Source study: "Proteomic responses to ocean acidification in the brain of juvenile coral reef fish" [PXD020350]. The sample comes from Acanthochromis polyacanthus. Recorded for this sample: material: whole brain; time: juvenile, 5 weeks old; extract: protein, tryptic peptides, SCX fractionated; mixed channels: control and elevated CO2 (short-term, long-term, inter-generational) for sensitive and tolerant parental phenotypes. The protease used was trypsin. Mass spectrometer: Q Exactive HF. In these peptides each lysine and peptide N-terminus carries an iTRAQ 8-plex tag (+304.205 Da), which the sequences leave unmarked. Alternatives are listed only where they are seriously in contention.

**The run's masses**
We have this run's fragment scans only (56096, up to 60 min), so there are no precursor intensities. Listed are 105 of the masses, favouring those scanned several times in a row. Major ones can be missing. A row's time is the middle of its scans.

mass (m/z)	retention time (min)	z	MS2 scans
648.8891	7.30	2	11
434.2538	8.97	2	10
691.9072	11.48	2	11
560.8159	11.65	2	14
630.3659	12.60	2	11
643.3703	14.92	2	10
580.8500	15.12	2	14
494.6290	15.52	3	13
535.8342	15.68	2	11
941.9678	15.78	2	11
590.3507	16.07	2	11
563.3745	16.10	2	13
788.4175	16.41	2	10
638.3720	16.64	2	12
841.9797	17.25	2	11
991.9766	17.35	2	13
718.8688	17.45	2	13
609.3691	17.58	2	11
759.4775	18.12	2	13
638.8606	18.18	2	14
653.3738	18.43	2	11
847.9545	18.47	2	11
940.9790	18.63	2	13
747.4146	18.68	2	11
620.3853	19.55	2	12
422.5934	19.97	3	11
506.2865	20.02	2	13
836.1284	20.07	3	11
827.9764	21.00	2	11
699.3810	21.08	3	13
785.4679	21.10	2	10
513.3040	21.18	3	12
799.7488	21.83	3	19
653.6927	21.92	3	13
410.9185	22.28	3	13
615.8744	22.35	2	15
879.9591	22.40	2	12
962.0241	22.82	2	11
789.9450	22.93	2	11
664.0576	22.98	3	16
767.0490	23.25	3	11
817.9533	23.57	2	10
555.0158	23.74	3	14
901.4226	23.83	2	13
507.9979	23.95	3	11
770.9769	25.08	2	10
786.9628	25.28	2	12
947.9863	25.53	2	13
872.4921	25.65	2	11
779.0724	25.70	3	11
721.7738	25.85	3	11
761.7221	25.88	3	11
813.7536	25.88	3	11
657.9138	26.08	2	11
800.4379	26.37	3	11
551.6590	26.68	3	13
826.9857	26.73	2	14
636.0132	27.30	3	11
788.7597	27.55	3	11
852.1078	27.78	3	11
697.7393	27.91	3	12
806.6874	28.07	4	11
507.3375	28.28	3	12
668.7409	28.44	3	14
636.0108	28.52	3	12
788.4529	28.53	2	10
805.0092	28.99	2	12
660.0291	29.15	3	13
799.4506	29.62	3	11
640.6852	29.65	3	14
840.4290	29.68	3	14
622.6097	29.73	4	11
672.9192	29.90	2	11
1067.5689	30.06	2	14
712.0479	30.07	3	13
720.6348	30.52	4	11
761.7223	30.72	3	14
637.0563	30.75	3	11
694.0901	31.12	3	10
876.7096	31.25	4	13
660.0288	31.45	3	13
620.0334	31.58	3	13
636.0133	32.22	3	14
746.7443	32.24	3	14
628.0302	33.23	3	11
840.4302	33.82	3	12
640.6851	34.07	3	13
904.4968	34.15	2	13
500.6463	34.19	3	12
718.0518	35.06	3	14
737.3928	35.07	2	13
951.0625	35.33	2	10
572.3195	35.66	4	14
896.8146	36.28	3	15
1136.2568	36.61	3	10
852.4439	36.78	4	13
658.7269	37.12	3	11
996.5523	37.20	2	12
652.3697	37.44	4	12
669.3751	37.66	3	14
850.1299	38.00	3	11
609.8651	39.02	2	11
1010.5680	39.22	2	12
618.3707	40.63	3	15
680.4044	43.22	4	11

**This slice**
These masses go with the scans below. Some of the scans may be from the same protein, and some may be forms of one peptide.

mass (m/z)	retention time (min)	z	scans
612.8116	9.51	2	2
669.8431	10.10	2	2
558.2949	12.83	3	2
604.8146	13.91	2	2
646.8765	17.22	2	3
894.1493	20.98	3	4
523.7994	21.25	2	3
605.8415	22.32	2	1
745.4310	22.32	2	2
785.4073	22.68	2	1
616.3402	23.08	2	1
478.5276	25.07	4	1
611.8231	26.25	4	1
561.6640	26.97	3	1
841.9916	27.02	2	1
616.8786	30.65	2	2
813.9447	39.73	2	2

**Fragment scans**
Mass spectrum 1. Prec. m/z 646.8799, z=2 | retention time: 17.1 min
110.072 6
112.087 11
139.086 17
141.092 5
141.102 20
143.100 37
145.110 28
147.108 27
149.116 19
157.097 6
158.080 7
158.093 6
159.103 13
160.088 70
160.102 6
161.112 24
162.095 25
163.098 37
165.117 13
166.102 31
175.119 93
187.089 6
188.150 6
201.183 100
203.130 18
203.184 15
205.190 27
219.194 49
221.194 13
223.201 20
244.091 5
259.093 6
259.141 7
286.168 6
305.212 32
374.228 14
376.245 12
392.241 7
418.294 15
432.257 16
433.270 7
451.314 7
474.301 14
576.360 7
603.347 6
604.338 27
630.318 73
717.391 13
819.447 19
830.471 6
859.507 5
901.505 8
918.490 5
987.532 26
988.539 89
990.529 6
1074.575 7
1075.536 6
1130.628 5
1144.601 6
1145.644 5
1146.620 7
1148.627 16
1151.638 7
Ranked matches: {"SAINEVVTR": "fairly high, 90%"}
Protein: Large ribosomal subunit protein eL31 (A0A3Q1HGK5)
Fragment matches:
* 175.119 = y1
* 474.301 = y4
* 603.347 = y5
* 717.391 = y6
* 830.471 = y7
* 901.505 = y8
* 392.241 = b1
* 576.360 = b3
* 819.447 = b5
* 158.093 = y1-NH3
* 259.141 = y2-NH3
* 112.087 = imm(R-NH3)
* 305.212 = cleaved tag

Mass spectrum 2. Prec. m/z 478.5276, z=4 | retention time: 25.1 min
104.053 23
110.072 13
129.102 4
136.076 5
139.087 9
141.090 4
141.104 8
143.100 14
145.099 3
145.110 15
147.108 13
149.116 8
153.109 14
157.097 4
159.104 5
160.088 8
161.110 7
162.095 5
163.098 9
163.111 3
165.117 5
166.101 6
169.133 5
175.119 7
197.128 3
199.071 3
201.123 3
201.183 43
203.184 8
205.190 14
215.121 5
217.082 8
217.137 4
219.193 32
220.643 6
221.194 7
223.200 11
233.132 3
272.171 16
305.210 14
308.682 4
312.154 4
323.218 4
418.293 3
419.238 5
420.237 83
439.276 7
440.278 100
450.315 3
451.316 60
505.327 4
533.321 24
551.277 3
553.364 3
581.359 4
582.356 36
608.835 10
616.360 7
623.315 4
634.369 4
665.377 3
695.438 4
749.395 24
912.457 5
Ranked matches: unknown

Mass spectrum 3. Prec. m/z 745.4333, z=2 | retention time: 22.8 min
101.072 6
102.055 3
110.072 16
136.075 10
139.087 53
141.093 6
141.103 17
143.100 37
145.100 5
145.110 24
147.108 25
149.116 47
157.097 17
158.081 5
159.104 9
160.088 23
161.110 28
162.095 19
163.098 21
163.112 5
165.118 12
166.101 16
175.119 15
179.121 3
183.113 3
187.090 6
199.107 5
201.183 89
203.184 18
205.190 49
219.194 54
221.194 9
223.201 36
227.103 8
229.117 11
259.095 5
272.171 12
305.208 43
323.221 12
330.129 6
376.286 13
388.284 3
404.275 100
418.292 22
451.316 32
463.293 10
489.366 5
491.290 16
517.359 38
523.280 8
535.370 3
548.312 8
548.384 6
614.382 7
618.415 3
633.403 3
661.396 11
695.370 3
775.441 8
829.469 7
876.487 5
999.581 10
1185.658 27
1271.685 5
Ranked matches: {"WGLNTYK": "low, 45%", "WGINTYK": "low, 45%"}
These differ only by I and L, which have the same mass.
Protein: ADP-ribosylation factor interacting protein 2b (A0A3Q1EBD2)
Fragment matches (best match):
* 451.316 = y1
* 614.382 = y2
* 829.469 = y4
* 999.581 = y6
* 491.290 = b1
* 548.312 = b2
* 661.396 = b3
* 775.441 = b4
* 876.487 = b5
* 463.293 = a1
* 633.403 = a3
* 136.075 = imm(Y)

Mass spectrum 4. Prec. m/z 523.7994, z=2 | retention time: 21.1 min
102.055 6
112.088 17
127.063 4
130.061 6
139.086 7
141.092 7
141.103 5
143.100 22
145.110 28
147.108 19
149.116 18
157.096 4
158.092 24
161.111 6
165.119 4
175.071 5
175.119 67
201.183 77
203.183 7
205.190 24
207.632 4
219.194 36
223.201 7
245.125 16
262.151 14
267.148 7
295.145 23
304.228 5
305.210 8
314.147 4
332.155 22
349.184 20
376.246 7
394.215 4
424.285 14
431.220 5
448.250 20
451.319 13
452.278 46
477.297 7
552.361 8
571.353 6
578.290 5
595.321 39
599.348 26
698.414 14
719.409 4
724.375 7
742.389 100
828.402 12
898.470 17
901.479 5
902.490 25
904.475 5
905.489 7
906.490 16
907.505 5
Ranked matches: none found

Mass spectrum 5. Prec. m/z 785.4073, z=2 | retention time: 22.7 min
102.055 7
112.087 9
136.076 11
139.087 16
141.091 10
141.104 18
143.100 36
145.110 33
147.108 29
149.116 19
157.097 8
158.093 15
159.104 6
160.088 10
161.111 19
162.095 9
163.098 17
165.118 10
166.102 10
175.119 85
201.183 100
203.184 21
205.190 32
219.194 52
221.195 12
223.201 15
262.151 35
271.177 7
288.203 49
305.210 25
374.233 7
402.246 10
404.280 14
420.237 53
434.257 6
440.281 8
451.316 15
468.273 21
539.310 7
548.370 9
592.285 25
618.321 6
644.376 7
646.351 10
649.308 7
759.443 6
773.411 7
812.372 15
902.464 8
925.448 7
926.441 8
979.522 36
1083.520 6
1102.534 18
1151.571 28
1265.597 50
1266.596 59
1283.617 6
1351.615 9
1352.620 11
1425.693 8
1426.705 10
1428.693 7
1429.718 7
Ranked matches: {"YAEEELEQVR": "high, 99%"}
Protein: Stromal interaction molecule 1a (A0A3Q1H1G8)
Fragment matches:
* 175.119 = y1
* 402.246 = y3
* 644.376 = y5
* 773.411 = y6
* 902.464 = y7
* 1102.534 = y9
* 468.273 = b1
* 539.310 = b2
* 926.441 = b5
* 158.093 = y1-NH3
* 440.281 = a1
* 102.055 = imm(E)
* 112.087 = imm(R-NH3)
* 136.076 = imm(Y)
* 305.210 = cleaved tag

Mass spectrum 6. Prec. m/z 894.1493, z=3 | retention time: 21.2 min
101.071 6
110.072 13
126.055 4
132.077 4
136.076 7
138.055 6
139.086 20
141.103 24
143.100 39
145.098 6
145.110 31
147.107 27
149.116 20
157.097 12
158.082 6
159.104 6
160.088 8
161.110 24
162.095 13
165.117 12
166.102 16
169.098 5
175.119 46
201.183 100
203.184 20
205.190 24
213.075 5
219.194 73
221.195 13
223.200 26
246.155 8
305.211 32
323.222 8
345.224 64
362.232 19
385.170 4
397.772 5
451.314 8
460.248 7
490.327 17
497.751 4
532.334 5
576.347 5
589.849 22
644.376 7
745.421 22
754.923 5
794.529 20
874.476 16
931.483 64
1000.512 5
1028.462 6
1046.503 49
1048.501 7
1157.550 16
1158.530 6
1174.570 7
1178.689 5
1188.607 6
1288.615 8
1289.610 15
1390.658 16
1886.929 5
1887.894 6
Ranked matches: {"GKPATDITNQN(+0.98)GETALDVAR": "high, 99%"}
Protein: ArfGAP with SH3 domain, ankyrin repeat and PH domain 1b (A0A3Q1HQK3)
Fragment matches:
* 175.119 = y1
* 246.155 = y2
* 345.224 = y3
* 460.248 = y4
* 644.376 = y6
* 745.421 = y7
* 874.476 = y8
* 931.483 = y9
* 1046.503 = y10
* 1174.570 = y11
* 1288.615 = y12
* 1886.929 = y18
* 362.232 = b1
* 794.529 = b2
* 397.772 = b2^2
* 532.334 = b5^2
* 1178.689 = b6
* 589.849 = b6^2
* 1157.550 = y11-NH3
* 385.170 = internal PATD
* 101.071 = imm(Q)
* 305.211 = cleaved tag

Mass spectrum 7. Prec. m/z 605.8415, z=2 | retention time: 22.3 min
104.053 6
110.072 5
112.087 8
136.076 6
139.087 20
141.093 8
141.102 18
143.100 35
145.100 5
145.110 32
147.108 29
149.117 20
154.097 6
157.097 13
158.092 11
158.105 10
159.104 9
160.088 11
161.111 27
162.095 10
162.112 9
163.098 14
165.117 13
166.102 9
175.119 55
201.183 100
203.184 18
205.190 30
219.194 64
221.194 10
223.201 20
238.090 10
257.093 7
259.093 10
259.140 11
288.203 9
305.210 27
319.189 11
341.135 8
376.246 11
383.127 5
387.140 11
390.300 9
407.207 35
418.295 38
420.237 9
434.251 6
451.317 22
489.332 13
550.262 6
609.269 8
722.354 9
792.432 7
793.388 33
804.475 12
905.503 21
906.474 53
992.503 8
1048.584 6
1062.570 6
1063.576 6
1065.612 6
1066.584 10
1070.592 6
Ranked matches: {"IALSDMTR": "high, 99%"}
Protein: Selenoprotein M (A0A3Q1FYU1)
Fragment matches:
* 175.119 = y1
* 407.207 = y3
* 609.269 = y5
* 722.354 = y6
* 793.388 = y7
* 418.295 = b1
* 489.332 = b2
* 804.475 = b5
* 158.092 = y1-NH3
* 259.140 = y2-NH3
* 390.300 = a1
* 104.053 = imm(M)
* 112.087 = imm(R-NH3)
* 305.210 = cleaved tag

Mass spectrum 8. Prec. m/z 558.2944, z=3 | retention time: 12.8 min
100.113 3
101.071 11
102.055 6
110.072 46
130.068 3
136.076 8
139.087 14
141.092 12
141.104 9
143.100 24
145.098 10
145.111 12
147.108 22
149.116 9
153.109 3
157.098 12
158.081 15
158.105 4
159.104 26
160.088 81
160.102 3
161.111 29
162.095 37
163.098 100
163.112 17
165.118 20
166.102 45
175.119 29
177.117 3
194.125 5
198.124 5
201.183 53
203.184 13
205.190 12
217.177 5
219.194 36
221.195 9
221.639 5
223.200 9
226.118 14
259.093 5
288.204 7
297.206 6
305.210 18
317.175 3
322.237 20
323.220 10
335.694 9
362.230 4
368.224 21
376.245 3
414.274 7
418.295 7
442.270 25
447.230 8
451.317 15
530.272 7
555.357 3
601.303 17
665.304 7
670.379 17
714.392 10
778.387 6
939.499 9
Ranked matches: {"HIDPQLAM(+15.99)GSQR": "high, 99%"}
Protein: Stromal interaction molecule 1a (A0A3Q1H1G8)
Fragment matches:
* 175.119 = y1
* 447.230 = y4
* 665.304 = y6
* 778.387 = y7
* 442.270 = b1
* 221.639 = b1^2
* 555.357 = b2
* 670.379 = b3
* 335.694 = b3^2
* 530.272 = y5-CH4SO
* 601.303 = y6-CH4SO
* 714.392 = y7-CH4SO
* 939.499 = y9-CH4SO
* 414.274 = a1
* 101.071 = imm(Q)
* 110.072 = imm(H)

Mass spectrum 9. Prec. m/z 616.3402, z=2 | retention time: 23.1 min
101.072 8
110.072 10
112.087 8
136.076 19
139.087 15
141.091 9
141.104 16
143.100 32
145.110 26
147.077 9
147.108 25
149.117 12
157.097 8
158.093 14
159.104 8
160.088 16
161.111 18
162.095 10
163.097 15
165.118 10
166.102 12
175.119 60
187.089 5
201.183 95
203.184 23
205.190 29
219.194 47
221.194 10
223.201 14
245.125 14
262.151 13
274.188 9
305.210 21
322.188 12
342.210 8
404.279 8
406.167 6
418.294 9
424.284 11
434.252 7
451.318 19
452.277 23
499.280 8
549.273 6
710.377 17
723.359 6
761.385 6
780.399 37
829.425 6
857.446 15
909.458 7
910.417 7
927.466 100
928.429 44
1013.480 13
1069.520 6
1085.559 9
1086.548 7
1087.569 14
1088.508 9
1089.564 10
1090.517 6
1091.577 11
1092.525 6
Ranked matches: {"FGSNFISR": "high, 99%"}
Protein: ArfGAP with SH3 domain, ankyrin repeat and PH domain 1b (A0A3Q1HQK3)
Fragment matches:
* 175.119 = y1
* 262.151 = y2
* 780.399 = y7
* 452.277 = b1
* 710.377 = b4
* 857.446 = b5
* 158.093 = y1-NH3
* 245.125 = y2-NH3
* 424.284 = a1
* 112.087 = imm(R-NH3)
* 305.210 = cleaved tag

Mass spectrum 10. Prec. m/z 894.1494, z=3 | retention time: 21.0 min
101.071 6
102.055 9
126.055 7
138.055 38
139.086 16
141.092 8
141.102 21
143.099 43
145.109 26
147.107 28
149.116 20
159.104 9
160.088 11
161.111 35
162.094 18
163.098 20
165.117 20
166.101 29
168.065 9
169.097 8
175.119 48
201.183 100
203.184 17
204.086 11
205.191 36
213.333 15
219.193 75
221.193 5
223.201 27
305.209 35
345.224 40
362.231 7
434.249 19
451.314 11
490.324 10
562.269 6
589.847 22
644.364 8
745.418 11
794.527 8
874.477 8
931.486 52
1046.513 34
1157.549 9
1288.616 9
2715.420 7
The same precursor as scan 6 and at about the same time. Shared peaks include scan 6's y1, y3, y6, y7, y8, y9, y10 and y12.
Ranked matches: {"GKPATDITNQN(+0.98)GETALDVAR": "fairly high, 90%"}
Protein: ArfGAP with SH3 domain, ankyrin repeat and PH domain 1b (A0A3Q1HQK3)
Fragment matches:
* 175.119 = y1
* 345.224 = y3
* 644.364 = y6
* 745.418 = y7
* 874.477 = y8
* 931.486 = y9
* 1046.513 = y10
* 1288.616 = y12
* 362.231 = b1
* 794.527 = b2
* 589.847 = b6^2
* 1157.549 = y11-NH3
* 101.071 = imm(Q)
* 102.055 = imm(E)

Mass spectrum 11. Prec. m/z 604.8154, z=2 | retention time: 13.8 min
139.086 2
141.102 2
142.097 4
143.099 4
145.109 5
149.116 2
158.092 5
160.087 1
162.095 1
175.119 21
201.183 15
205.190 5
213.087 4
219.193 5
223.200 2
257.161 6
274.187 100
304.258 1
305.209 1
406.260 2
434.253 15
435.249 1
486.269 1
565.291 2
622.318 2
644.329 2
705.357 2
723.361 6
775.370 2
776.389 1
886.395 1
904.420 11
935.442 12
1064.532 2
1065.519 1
Ranked matches: {"EMGTPDVR": "high, 99%"}
Protein: Large ribosomal subunit protein eL31 (A0A3Q1HGK5)
Fragment matches:
* 175.119 = y1
* 274.187 = y2
* 486.269 = y4
* 644.329 = y6
* 775.370 = y7
* 434.253 = b1
* 565.291 = b2
* 622.318 = b3
* 723.361 = b4
* 935.442 = b6
* 158.092 = y1-NH3
* 257.161 = y2-NH3
* 705.357 = b4-H2O
* 406.260 = a1
* 213.087 = internal PD
* 305.209 = cleaved tag

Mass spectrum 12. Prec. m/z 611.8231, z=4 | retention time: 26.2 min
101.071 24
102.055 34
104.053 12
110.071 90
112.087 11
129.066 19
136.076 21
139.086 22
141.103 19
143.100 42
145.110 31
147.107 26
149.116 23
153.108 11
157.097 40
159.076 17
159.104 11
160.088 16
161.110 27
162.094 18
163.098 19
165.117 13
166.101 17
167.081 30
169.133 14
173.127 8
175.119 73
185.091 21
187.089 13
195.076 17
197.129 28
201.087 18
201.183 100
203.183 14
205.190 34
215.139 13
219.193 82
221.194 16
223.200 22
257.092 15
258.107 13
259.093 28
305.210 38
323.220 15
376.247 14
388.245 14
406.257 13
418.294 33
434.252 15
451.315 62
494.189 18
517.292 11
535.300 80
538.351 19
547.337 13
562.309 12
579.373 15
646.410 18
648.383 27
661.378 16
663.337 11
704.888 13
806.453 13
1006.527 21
Ranked matches: {"TEITGAEIAEEMEKER": "fairly high, 90%"}
Protein: ArfGAP with SH3 domain, ankyrin repeat and PH domain 1b (A0A3Q1HQK3)
Fragment matches:
* 175.119 = y1
* 663.337 = y8^2
* 406.257 = b1
* 535.300 = b2
* 648.383 = b3
* 806.453 = b5
* 1006.527 = b7
* 517.292 = b2-H2O
* 102.055 = imm(E)
* 104.053 = imm(M)
* 112.087 = imm(R-NH3)
* 305.210 = cleaved tag

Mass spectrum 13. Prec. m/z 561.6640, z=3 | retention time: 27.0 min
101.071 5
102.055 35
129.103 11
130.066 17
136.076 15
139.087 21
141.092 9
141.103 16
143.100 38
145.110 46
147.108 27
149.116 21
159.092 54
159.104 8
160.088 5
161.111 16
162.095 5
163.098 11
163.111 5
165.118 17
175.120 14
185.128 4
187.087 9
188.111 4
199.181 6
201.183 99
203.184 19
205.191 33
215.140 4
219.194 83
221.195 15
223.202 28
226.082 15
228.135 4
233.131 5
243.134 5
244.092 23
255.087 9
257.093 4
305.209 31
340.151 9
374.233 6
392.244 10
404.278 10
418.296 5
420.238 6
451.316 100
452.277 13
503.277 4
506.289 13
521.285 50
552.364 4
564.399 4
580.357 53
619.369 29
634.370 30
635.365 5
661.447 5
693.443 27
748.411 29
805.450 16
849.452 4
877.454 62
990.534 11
Ranked matches: {"SEINELLEK": "high, 99%"}
Protein: Selenoprotein M (A0A3Q1FYU1)
Fragment matches:
* 451.316 = y1
* 580.357 = y2
* 693.443 = y3
* 392.244 = b1
* 521.285 = b2
* 634.370 = b3
* 748.411 = b4
* 877.454 = b5
* 990.534 = b6
* 503.277 = b2-H2O
* 102.055 = imm(E)
* 305.209 = cleaved tag

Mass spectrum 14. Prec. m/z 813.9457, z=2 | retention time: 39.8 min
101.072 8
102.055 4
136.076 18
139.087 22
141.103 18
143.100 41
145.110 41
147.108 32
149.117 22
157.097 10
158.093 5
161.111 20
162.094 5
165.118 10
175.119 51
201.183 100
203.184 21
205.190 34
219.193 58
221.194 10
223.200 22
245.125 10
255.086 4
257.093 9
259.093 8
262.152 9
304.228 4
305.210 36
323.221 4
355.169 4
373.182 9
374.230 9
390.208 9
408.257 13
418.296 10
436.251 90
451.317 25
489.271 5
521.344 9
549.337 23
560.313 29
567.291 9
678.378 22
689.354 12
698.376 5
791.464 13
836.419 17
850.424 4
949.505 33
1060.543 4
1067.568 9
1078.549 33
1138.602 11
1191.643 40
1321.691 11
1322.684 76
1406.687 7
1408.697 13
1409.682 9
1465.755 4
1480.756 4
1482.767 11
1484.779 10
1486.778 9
Ranked matches: {"MIELFEAVQSR": "high, 99%"}
Protein: ArfGAP with SH3 domain, ankyrin repeat and PH domain 1b (A0A3Q1HQK3)
Fragment matches:
* 175.119 = y1
* 262.152 = y2
* 390.208 = y3
* 489.271 = y4
* 560.313 = y5
* 689.354 = y6
* 836.419 = y7
* 949.505 = y8
* 1078.549 = y9
* 1191.643 = y10
* 436.251 = b1
* 549.337 = b2
* 678.378 = b3
* 791.464 = b4
* 1067.568 = b6
* 1138.602 = b7
* 158.093 = y1-NH3
* 245.125 = y2-NH3
* 373.182 = y3-NH3
* 1060.543 = y9-H2O
* 408.257 = a1
* 521.344 = a2
* 101.072 = imm(Q)
* 102.055 = imm(E)
* 305.210 = cleaved tag

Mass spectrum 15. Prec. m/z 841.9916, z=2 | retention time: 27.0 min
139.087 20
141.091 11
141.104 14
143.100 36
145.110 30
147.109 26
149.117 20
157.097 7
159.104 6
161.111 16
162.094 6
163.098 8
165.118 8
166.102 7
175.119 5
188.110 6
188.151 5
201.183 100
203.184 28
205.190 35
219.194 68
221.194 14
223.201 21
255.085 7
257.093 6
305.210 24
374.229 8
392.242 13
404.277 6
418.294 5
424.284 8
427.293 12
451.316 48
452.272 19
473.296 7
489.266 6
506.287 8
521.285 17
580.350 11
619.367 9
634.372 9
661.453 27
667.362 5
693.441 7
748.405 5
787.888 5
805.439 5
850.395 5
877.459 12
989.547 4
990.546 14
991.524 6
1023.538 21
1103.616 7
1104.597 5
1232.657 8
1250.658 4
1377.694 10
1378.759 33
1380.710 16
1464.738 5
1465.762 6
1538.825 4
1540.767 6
The same neutral mass as scan 13, at another charge and at about the same time. The peaks in common include that scan's b2, b3, b4, b5, b6, y1, y2 and y3.
Ranked matches: {"SEINELLEK": "high, 99%"}
Protein: Selenoprotein M (A0A3Q1FYU1)
Fragment matches:
* 451.316 = y1
* 580.350 = y2
* 693.441 = y3
* 392.242 = b1
* 521.285 = b2
* 634.372 = b3
* 748.405 = b4
* 877.459 = b5
* 990.546 = b6
* 1103.616 = b7
* 1232.657 = b8
* 305.210 = cleaved tag

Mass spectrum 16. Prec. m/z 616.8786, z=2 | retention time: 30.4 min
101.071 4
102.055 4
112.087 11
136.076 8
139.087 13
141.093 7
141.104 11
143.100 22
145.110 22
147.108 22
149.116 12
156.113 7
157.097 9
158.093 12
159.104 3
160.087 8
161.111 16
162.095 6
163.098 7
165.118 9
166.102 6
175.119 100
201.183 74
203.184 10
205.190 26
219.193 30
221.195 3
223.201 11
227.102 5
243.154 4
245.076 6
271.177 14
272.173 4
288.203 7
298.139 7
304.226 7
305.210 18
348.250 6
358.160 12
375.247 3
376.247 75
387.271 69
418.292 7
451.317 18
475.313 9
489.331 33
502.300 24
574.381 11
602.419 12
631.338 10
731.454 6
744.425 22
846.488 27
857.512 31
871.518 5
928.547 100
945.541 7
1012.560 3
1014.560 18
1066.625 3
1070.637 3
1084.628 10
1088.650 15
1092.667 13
Ranked matches: {"AIIEDVLR": "high, 99%"}
Protein: ArfGAP with SH3 domain, ankyrin repeat and PH domain 1b (A0A3Q1HQK3)
Fragment matches:
* 175.119 = y1
* 288.203 = y2
* 387.271 = y3
* 502.300 = y4
* 631.338 = y5
* 744.425 = y6
* 857.512 = y7
* 376.247 = b1
* 489.331 = b2
* 602.419 = b3
* 731.454 = b4
* 846.488 = b5
* 945.541 = b6
* 158.093 = y1-NH3
* 271.177 = y2-NH3
* 348.250 = a1
* 245.076 = internal ED
* 358.160 = internal IED
* 102.055 = imm(E)
* 112.087 = imm(R-NH3)
* 305.210 = cleaved tag

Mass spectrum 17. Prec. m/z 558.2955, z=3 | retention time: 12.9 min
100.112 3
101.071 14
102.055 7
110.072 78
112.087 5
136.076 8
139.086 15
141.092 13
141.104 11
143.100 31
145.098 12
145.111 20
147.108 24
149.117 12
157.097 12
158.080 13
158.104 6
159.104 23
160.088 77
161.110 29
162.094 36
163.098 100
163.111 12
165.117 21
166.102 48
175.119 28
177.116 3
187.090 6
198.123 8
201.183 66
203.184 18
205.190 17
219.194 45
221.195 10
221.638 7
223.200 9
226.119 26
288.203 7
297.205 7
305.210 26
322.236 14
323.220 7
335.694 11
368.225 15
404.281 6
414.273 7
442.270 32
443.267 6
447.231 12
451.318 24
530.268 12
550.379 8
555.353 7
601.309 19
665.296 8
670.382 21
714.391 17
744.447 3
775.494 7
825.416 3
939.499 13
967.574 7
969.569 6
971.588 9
The same precursor as scan 8 and at about the same time. Recurring here: that scan's b1, b1^2, b2, b3, b3^2, y1, y4 and y6.
Ranked matches: {"HIDPQLAM(+15.99)GSQR": "high, 99%"}
Protein: Stromal interaction molecule 1a (A0A3Q1H1G8)
Fragment matches:
* 175.119 = y1
* 447.231 = y4
* 665.296 = y6
* 442.270 = b1
* 221.638 = b1^2
* 555.353 = b2
* 670.382 = b3
* 335.694 = b3^2
* 530.268 = y5-CH4SO
* 714.391 = y7-CH4SO
* 939.499 = y9-CH4SO
* 414.273 = a1
* 101.071 = imm(Q)
* 110.072 = imm(H)
* 112.087 = imm(R-NH3)
* 305.210 = cleaved tag

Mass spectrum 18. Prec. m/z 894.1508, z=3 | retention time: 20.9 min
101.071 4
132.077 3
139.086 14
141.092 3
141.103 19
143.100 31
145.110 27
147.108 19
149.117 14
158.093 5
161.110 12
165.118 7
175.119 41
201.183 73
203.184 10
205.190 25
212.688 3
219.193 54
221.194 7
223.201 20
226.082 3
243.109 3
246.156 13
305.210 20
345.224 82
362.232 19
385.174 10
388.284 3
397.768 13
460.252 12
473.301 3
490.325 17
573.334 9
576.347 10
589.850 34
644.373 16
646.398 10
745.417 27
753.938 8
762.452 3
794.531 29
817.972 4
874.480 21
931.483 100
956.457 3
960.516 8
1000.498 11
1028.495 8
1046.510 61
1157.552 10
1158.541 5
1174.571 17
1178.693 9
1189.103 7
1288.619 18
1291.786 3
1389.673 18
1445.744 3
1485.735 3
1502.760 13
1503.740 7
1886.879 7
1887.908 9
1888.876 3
Same precursor as scan 10 and at about the same time. Shared peaks include that scan's y1, y3, y6, y7, y8, y9, y10 and y12.
Ranked matches: {"GKPATDITNQN(+0.98)GETALDVAR": "high, 99%"}
Protein: ArfGAP with SH3 domain, ankyrin repeat and PH domain 1b (A0A3Q1HQK3)
Fragment matches:
* 175.119 = y1
* 246.156 = y2
* 345.224 = y3
* 460.252 = y4
* 573.334 = y5
* 644.373 = y6
* 745.417 = y7
* 874.480 = y8
* 931.483 = y9
* 1046.510 = y10
* 1174.571 = y11
* 1288.619 = y12
* 1389.673 = y13
* 1502.760 = y14
* 1886.879 = y18
* 362.232 = b1
* 794.531 = b2
* 397.768 = b2^2
* 1178.693 = b6
* 589.850 = b6^2
* 1291.786 = b7
* 646.398 = b7^2
* 753.938 = b9^2
* 817.972 = b10^2
* 158.093 = y1-NH3
* 1028.495 = y10-H2O
* 1157.552 = y11-NH3
* 1485.735 = y14-NH3
* 473.301 = b4-NH3^2
* 243.109 = internal NQ
* 385.174 = internal PATD
* 101.071 = imm(Q)
* 305.210 = cleaved tag

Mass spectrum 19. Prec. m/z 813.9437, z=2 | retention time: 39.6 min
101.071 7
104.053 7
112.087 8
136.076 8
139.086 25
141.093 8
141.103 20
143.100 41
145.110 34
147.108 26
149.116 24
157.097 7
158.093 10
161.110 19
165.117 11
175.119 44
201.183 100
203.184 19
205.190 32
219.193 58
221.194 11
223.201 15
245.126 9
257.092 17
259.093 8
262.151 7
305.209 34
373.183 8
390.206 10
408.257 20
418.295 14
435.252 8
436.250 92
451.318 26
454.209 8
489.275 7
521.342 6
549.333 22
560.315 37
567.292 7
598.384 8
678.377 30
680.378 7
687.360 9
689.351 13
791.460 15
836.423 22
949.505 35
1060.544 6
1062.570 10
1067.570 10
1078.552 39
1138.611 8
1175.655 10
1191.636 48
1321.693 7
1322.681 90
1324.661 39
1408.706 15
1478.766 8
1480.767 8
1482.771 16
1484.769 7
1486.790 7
Same precursor as scan 14 and at about the same time. Recurring here: that scan's y3, y4, y5, y6, y7, y8, y9 and y10.
Ranked matches: {"MIELFEAVQSR": "high, 99%"}
Protein: ArfGAP with SH3 domain, ankyrin repeat and PH domain 1b (A0A3Q1HQK3)
Fragment matches:
* 175.119 = y1
* 262.151 = y2
* 390.206 = y3
* 489.275 = y4
* 560.315 = y5
* 689.351 = y6
* 836.423 = y7
* 949.505 = y8
* 1078.552 = y9
* 1191.636 = y10
* 436.250 = b1
* 549.333 = b2
* 678.377 = b3
* 791.460 = b4
* 1067.570 = b6
* 1138.611 = b7
* 158.093 = y1-NH3
* 245.126 = y2-NH3
* 373.183 = y3-NH3
* 1060.544 = y9-H2O
* 408.257 = a1
* 521.342 = a2
* 101.071 = imm(Q)
* 104.053 = imm(M)
* 112.087 = imm(R-NH3)
* 305.209 = cleaved tag

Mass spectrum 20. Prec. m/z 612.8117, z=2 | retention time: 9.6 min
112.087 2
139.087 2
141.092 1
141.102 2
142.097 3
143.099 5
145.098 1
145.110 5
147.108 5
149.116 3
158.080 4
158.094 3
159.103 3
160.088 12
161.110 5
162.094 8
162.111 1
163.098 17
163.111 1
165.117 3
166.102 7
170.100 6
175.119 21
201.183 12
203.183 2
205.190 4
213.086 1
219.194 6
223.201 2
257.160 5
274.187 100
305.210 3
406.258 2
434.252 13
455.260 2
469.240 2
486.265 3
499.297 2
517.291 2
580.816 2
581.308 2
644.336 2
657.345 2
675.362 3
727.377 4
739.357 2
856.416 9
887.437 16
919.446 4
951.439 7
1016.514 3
Relative to scan 11, the neutral mass is about 15.99 Da heavier. The peaks in common include scan 11's b1, y1, y2, y4 and y6. Moved by the same mass: scan 11's b4 to 739.357, b6 to 951.439.
Ranked matches: {"EM(+15.99)GTPDVR": "high, 99%"}
Protein: Large ribosomal subunit protein eL31 (A0A3Q1HGK5)
Fragment matches:
* 175.119 = y1
* 274.187 = y2
* 486.265 = y4
* 644.336 = y6
* 434.252 = b1
* 739.357 = b4
* 951.439 = b6
* 158.094 = y1-NH3
* 257.160 = y2-NH3
* 469.240 = y4-NH3
* 727.377 = y7-CH4SO
* 517.291 = b2-CH4SO
* 675.362 = b4-CH4SO
* 887.437 = b6-CH4SO
* 406.258 = a1
* 580.816 = parent-CH4SO^2
* 213.086 = internal PD
* 112.087 = imm(R-NH3)
* 305.210 = cleaved tag

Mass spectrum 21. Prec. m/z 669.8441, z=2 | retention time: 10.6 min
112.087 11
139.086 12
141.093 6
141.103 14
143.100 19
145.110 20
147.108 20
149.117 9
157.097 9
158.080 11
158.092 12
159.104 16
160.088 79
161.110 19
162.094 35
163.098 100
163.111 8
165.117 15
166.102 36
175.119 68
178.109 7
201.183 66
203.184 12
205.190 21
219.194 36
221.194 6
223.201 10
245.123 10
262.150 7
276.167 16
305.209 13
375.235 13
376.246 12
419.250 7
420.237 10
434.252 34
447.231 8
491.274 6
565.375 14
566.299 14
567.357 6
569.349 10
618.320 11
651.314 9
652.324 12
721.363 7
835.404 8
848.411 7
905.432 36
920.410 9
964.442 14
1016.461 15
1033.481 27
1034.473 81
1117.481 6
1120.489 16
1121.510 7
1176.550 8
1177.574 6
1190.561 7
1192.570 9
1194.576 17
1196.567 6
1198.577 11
Ranked matches: {"EGTENELSR": "high, 99%"}
Protein: Stromal interaction molecule 1a (A0A3Q1H1G8)
Fragment matches:
* 175.119 = y1
* 262.150 = y2
* 375.235 = y3
* 618.320 = y5
* 848.411 = y7
* 905.432 = y8
* 434.252 = b1
* 491.274 = b2
* 721.363 = b4
* 835.404 = b5
* 964.442 = b6
* 158.092 = y1-NH3
* 245.123 = y2-NH3
* 112.087 = imm(R-NH3)
* 305.209 = cleaved tag

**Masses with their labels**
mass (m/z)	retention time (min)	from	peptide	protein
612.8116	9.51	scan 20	EM(+15.99)GTPDVR	Large ribosomal subunit protein eL31 (A0A3Q1HGK5)
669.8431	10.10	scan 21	EGTENELSR	Stromal interaction molecule 1a (A0A3Q1H1G8)
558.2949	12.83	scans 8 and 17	HIDPQLAM(+15.99)GSQR	Stromal interaction molecule 1a (A0A3Q1H1G8)
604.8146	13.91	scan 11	EMGTPDVR	Large ribosomal subunit protein eL31 (A0A3Q1HGK5)
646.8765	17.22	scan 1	SAINEVVTR	Large ribosomal subunit protein eL31 (A0A3Q1HGK5)
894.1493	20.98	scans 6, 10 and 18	GKPATDITNQN(+0.98)GETALDVAR	ArfGAP with SH3 domain, ankyrin repeat and PH domain 1b (A0A3Q1HQK3)
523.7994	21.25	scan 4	unassigned	-
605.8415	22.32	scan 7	IALSDMTR	Selenoprotein M (A0A3Q1FYU1)
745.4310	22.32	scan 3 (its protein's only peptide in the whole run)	WGLNTYK (I or L uncertain)	ADP-ribosylation factor interacting protein 2b (A0A3Q1EBD2) (rests on one peptide)
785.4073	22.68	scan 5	YAEEELEQVR	Stromal interaction molecule 1a (A0A3Q1H1G8)
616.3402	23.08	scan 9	FGSNFISR	ArfGAP with SH3 domain, ankyrin repeat and PH domain 1b (A0A3Q1HQK3)
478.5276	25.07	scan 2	unassigned	-
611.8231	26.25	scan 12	TEITGAEIAEEMEKER	ArfGAP with SH3 domain, ankyrin repeat and PH domain 1b (A0A3Q1HQK3)
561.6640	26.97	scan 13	SEINELLEK	Selenoprotein M (A0A3Q1FYU1)
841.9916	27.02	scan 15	SEINELLEK	Selenoprotein M (A0A3Q1FYU1)
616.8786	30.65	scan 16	AIIEDVLR	ArfGAP with SH3 domain, ankyrin repeat and PH domain 1b (A0A3Q1HQK3)
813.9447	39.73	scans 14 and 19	MIELFEAVQSR	ArfGAP with SH3 domain, ankyrin repeat and PH domain 1b (A0A3Q1HQK3)

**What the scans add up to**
- Scans 1, 11 and 20: 2 peptides of Large ribosomal subunit protein eL31 (A0A3Q1HGK5). These scans cover residues 14-22 and 55-62 of its 124 residues.
- Scans 5, 8, 17 and 21: 3 peptides of Stromal interaction molecule 1a (A0A3Q1H1G8). These scans cover residues 323-331, 334-343 and 518-529 of its 815 residues.
- Scans 6, 9, 10, 12, 14, 16, 18 and 19: 5 peptides of ArfGAP with SH3 domain, ankyrin repeat and PH domain 1b (A0A3Q1HQK3). These scans cover residues 82-89, 176-191, 421-428, 545-555 and 640-659 of its 1127 residues.
- Scans 7, 13 and 15: 2 peptides of Selenoprotein M (A0A3Q1FYU1). These scans cover residues 84-100 of its 156 residues.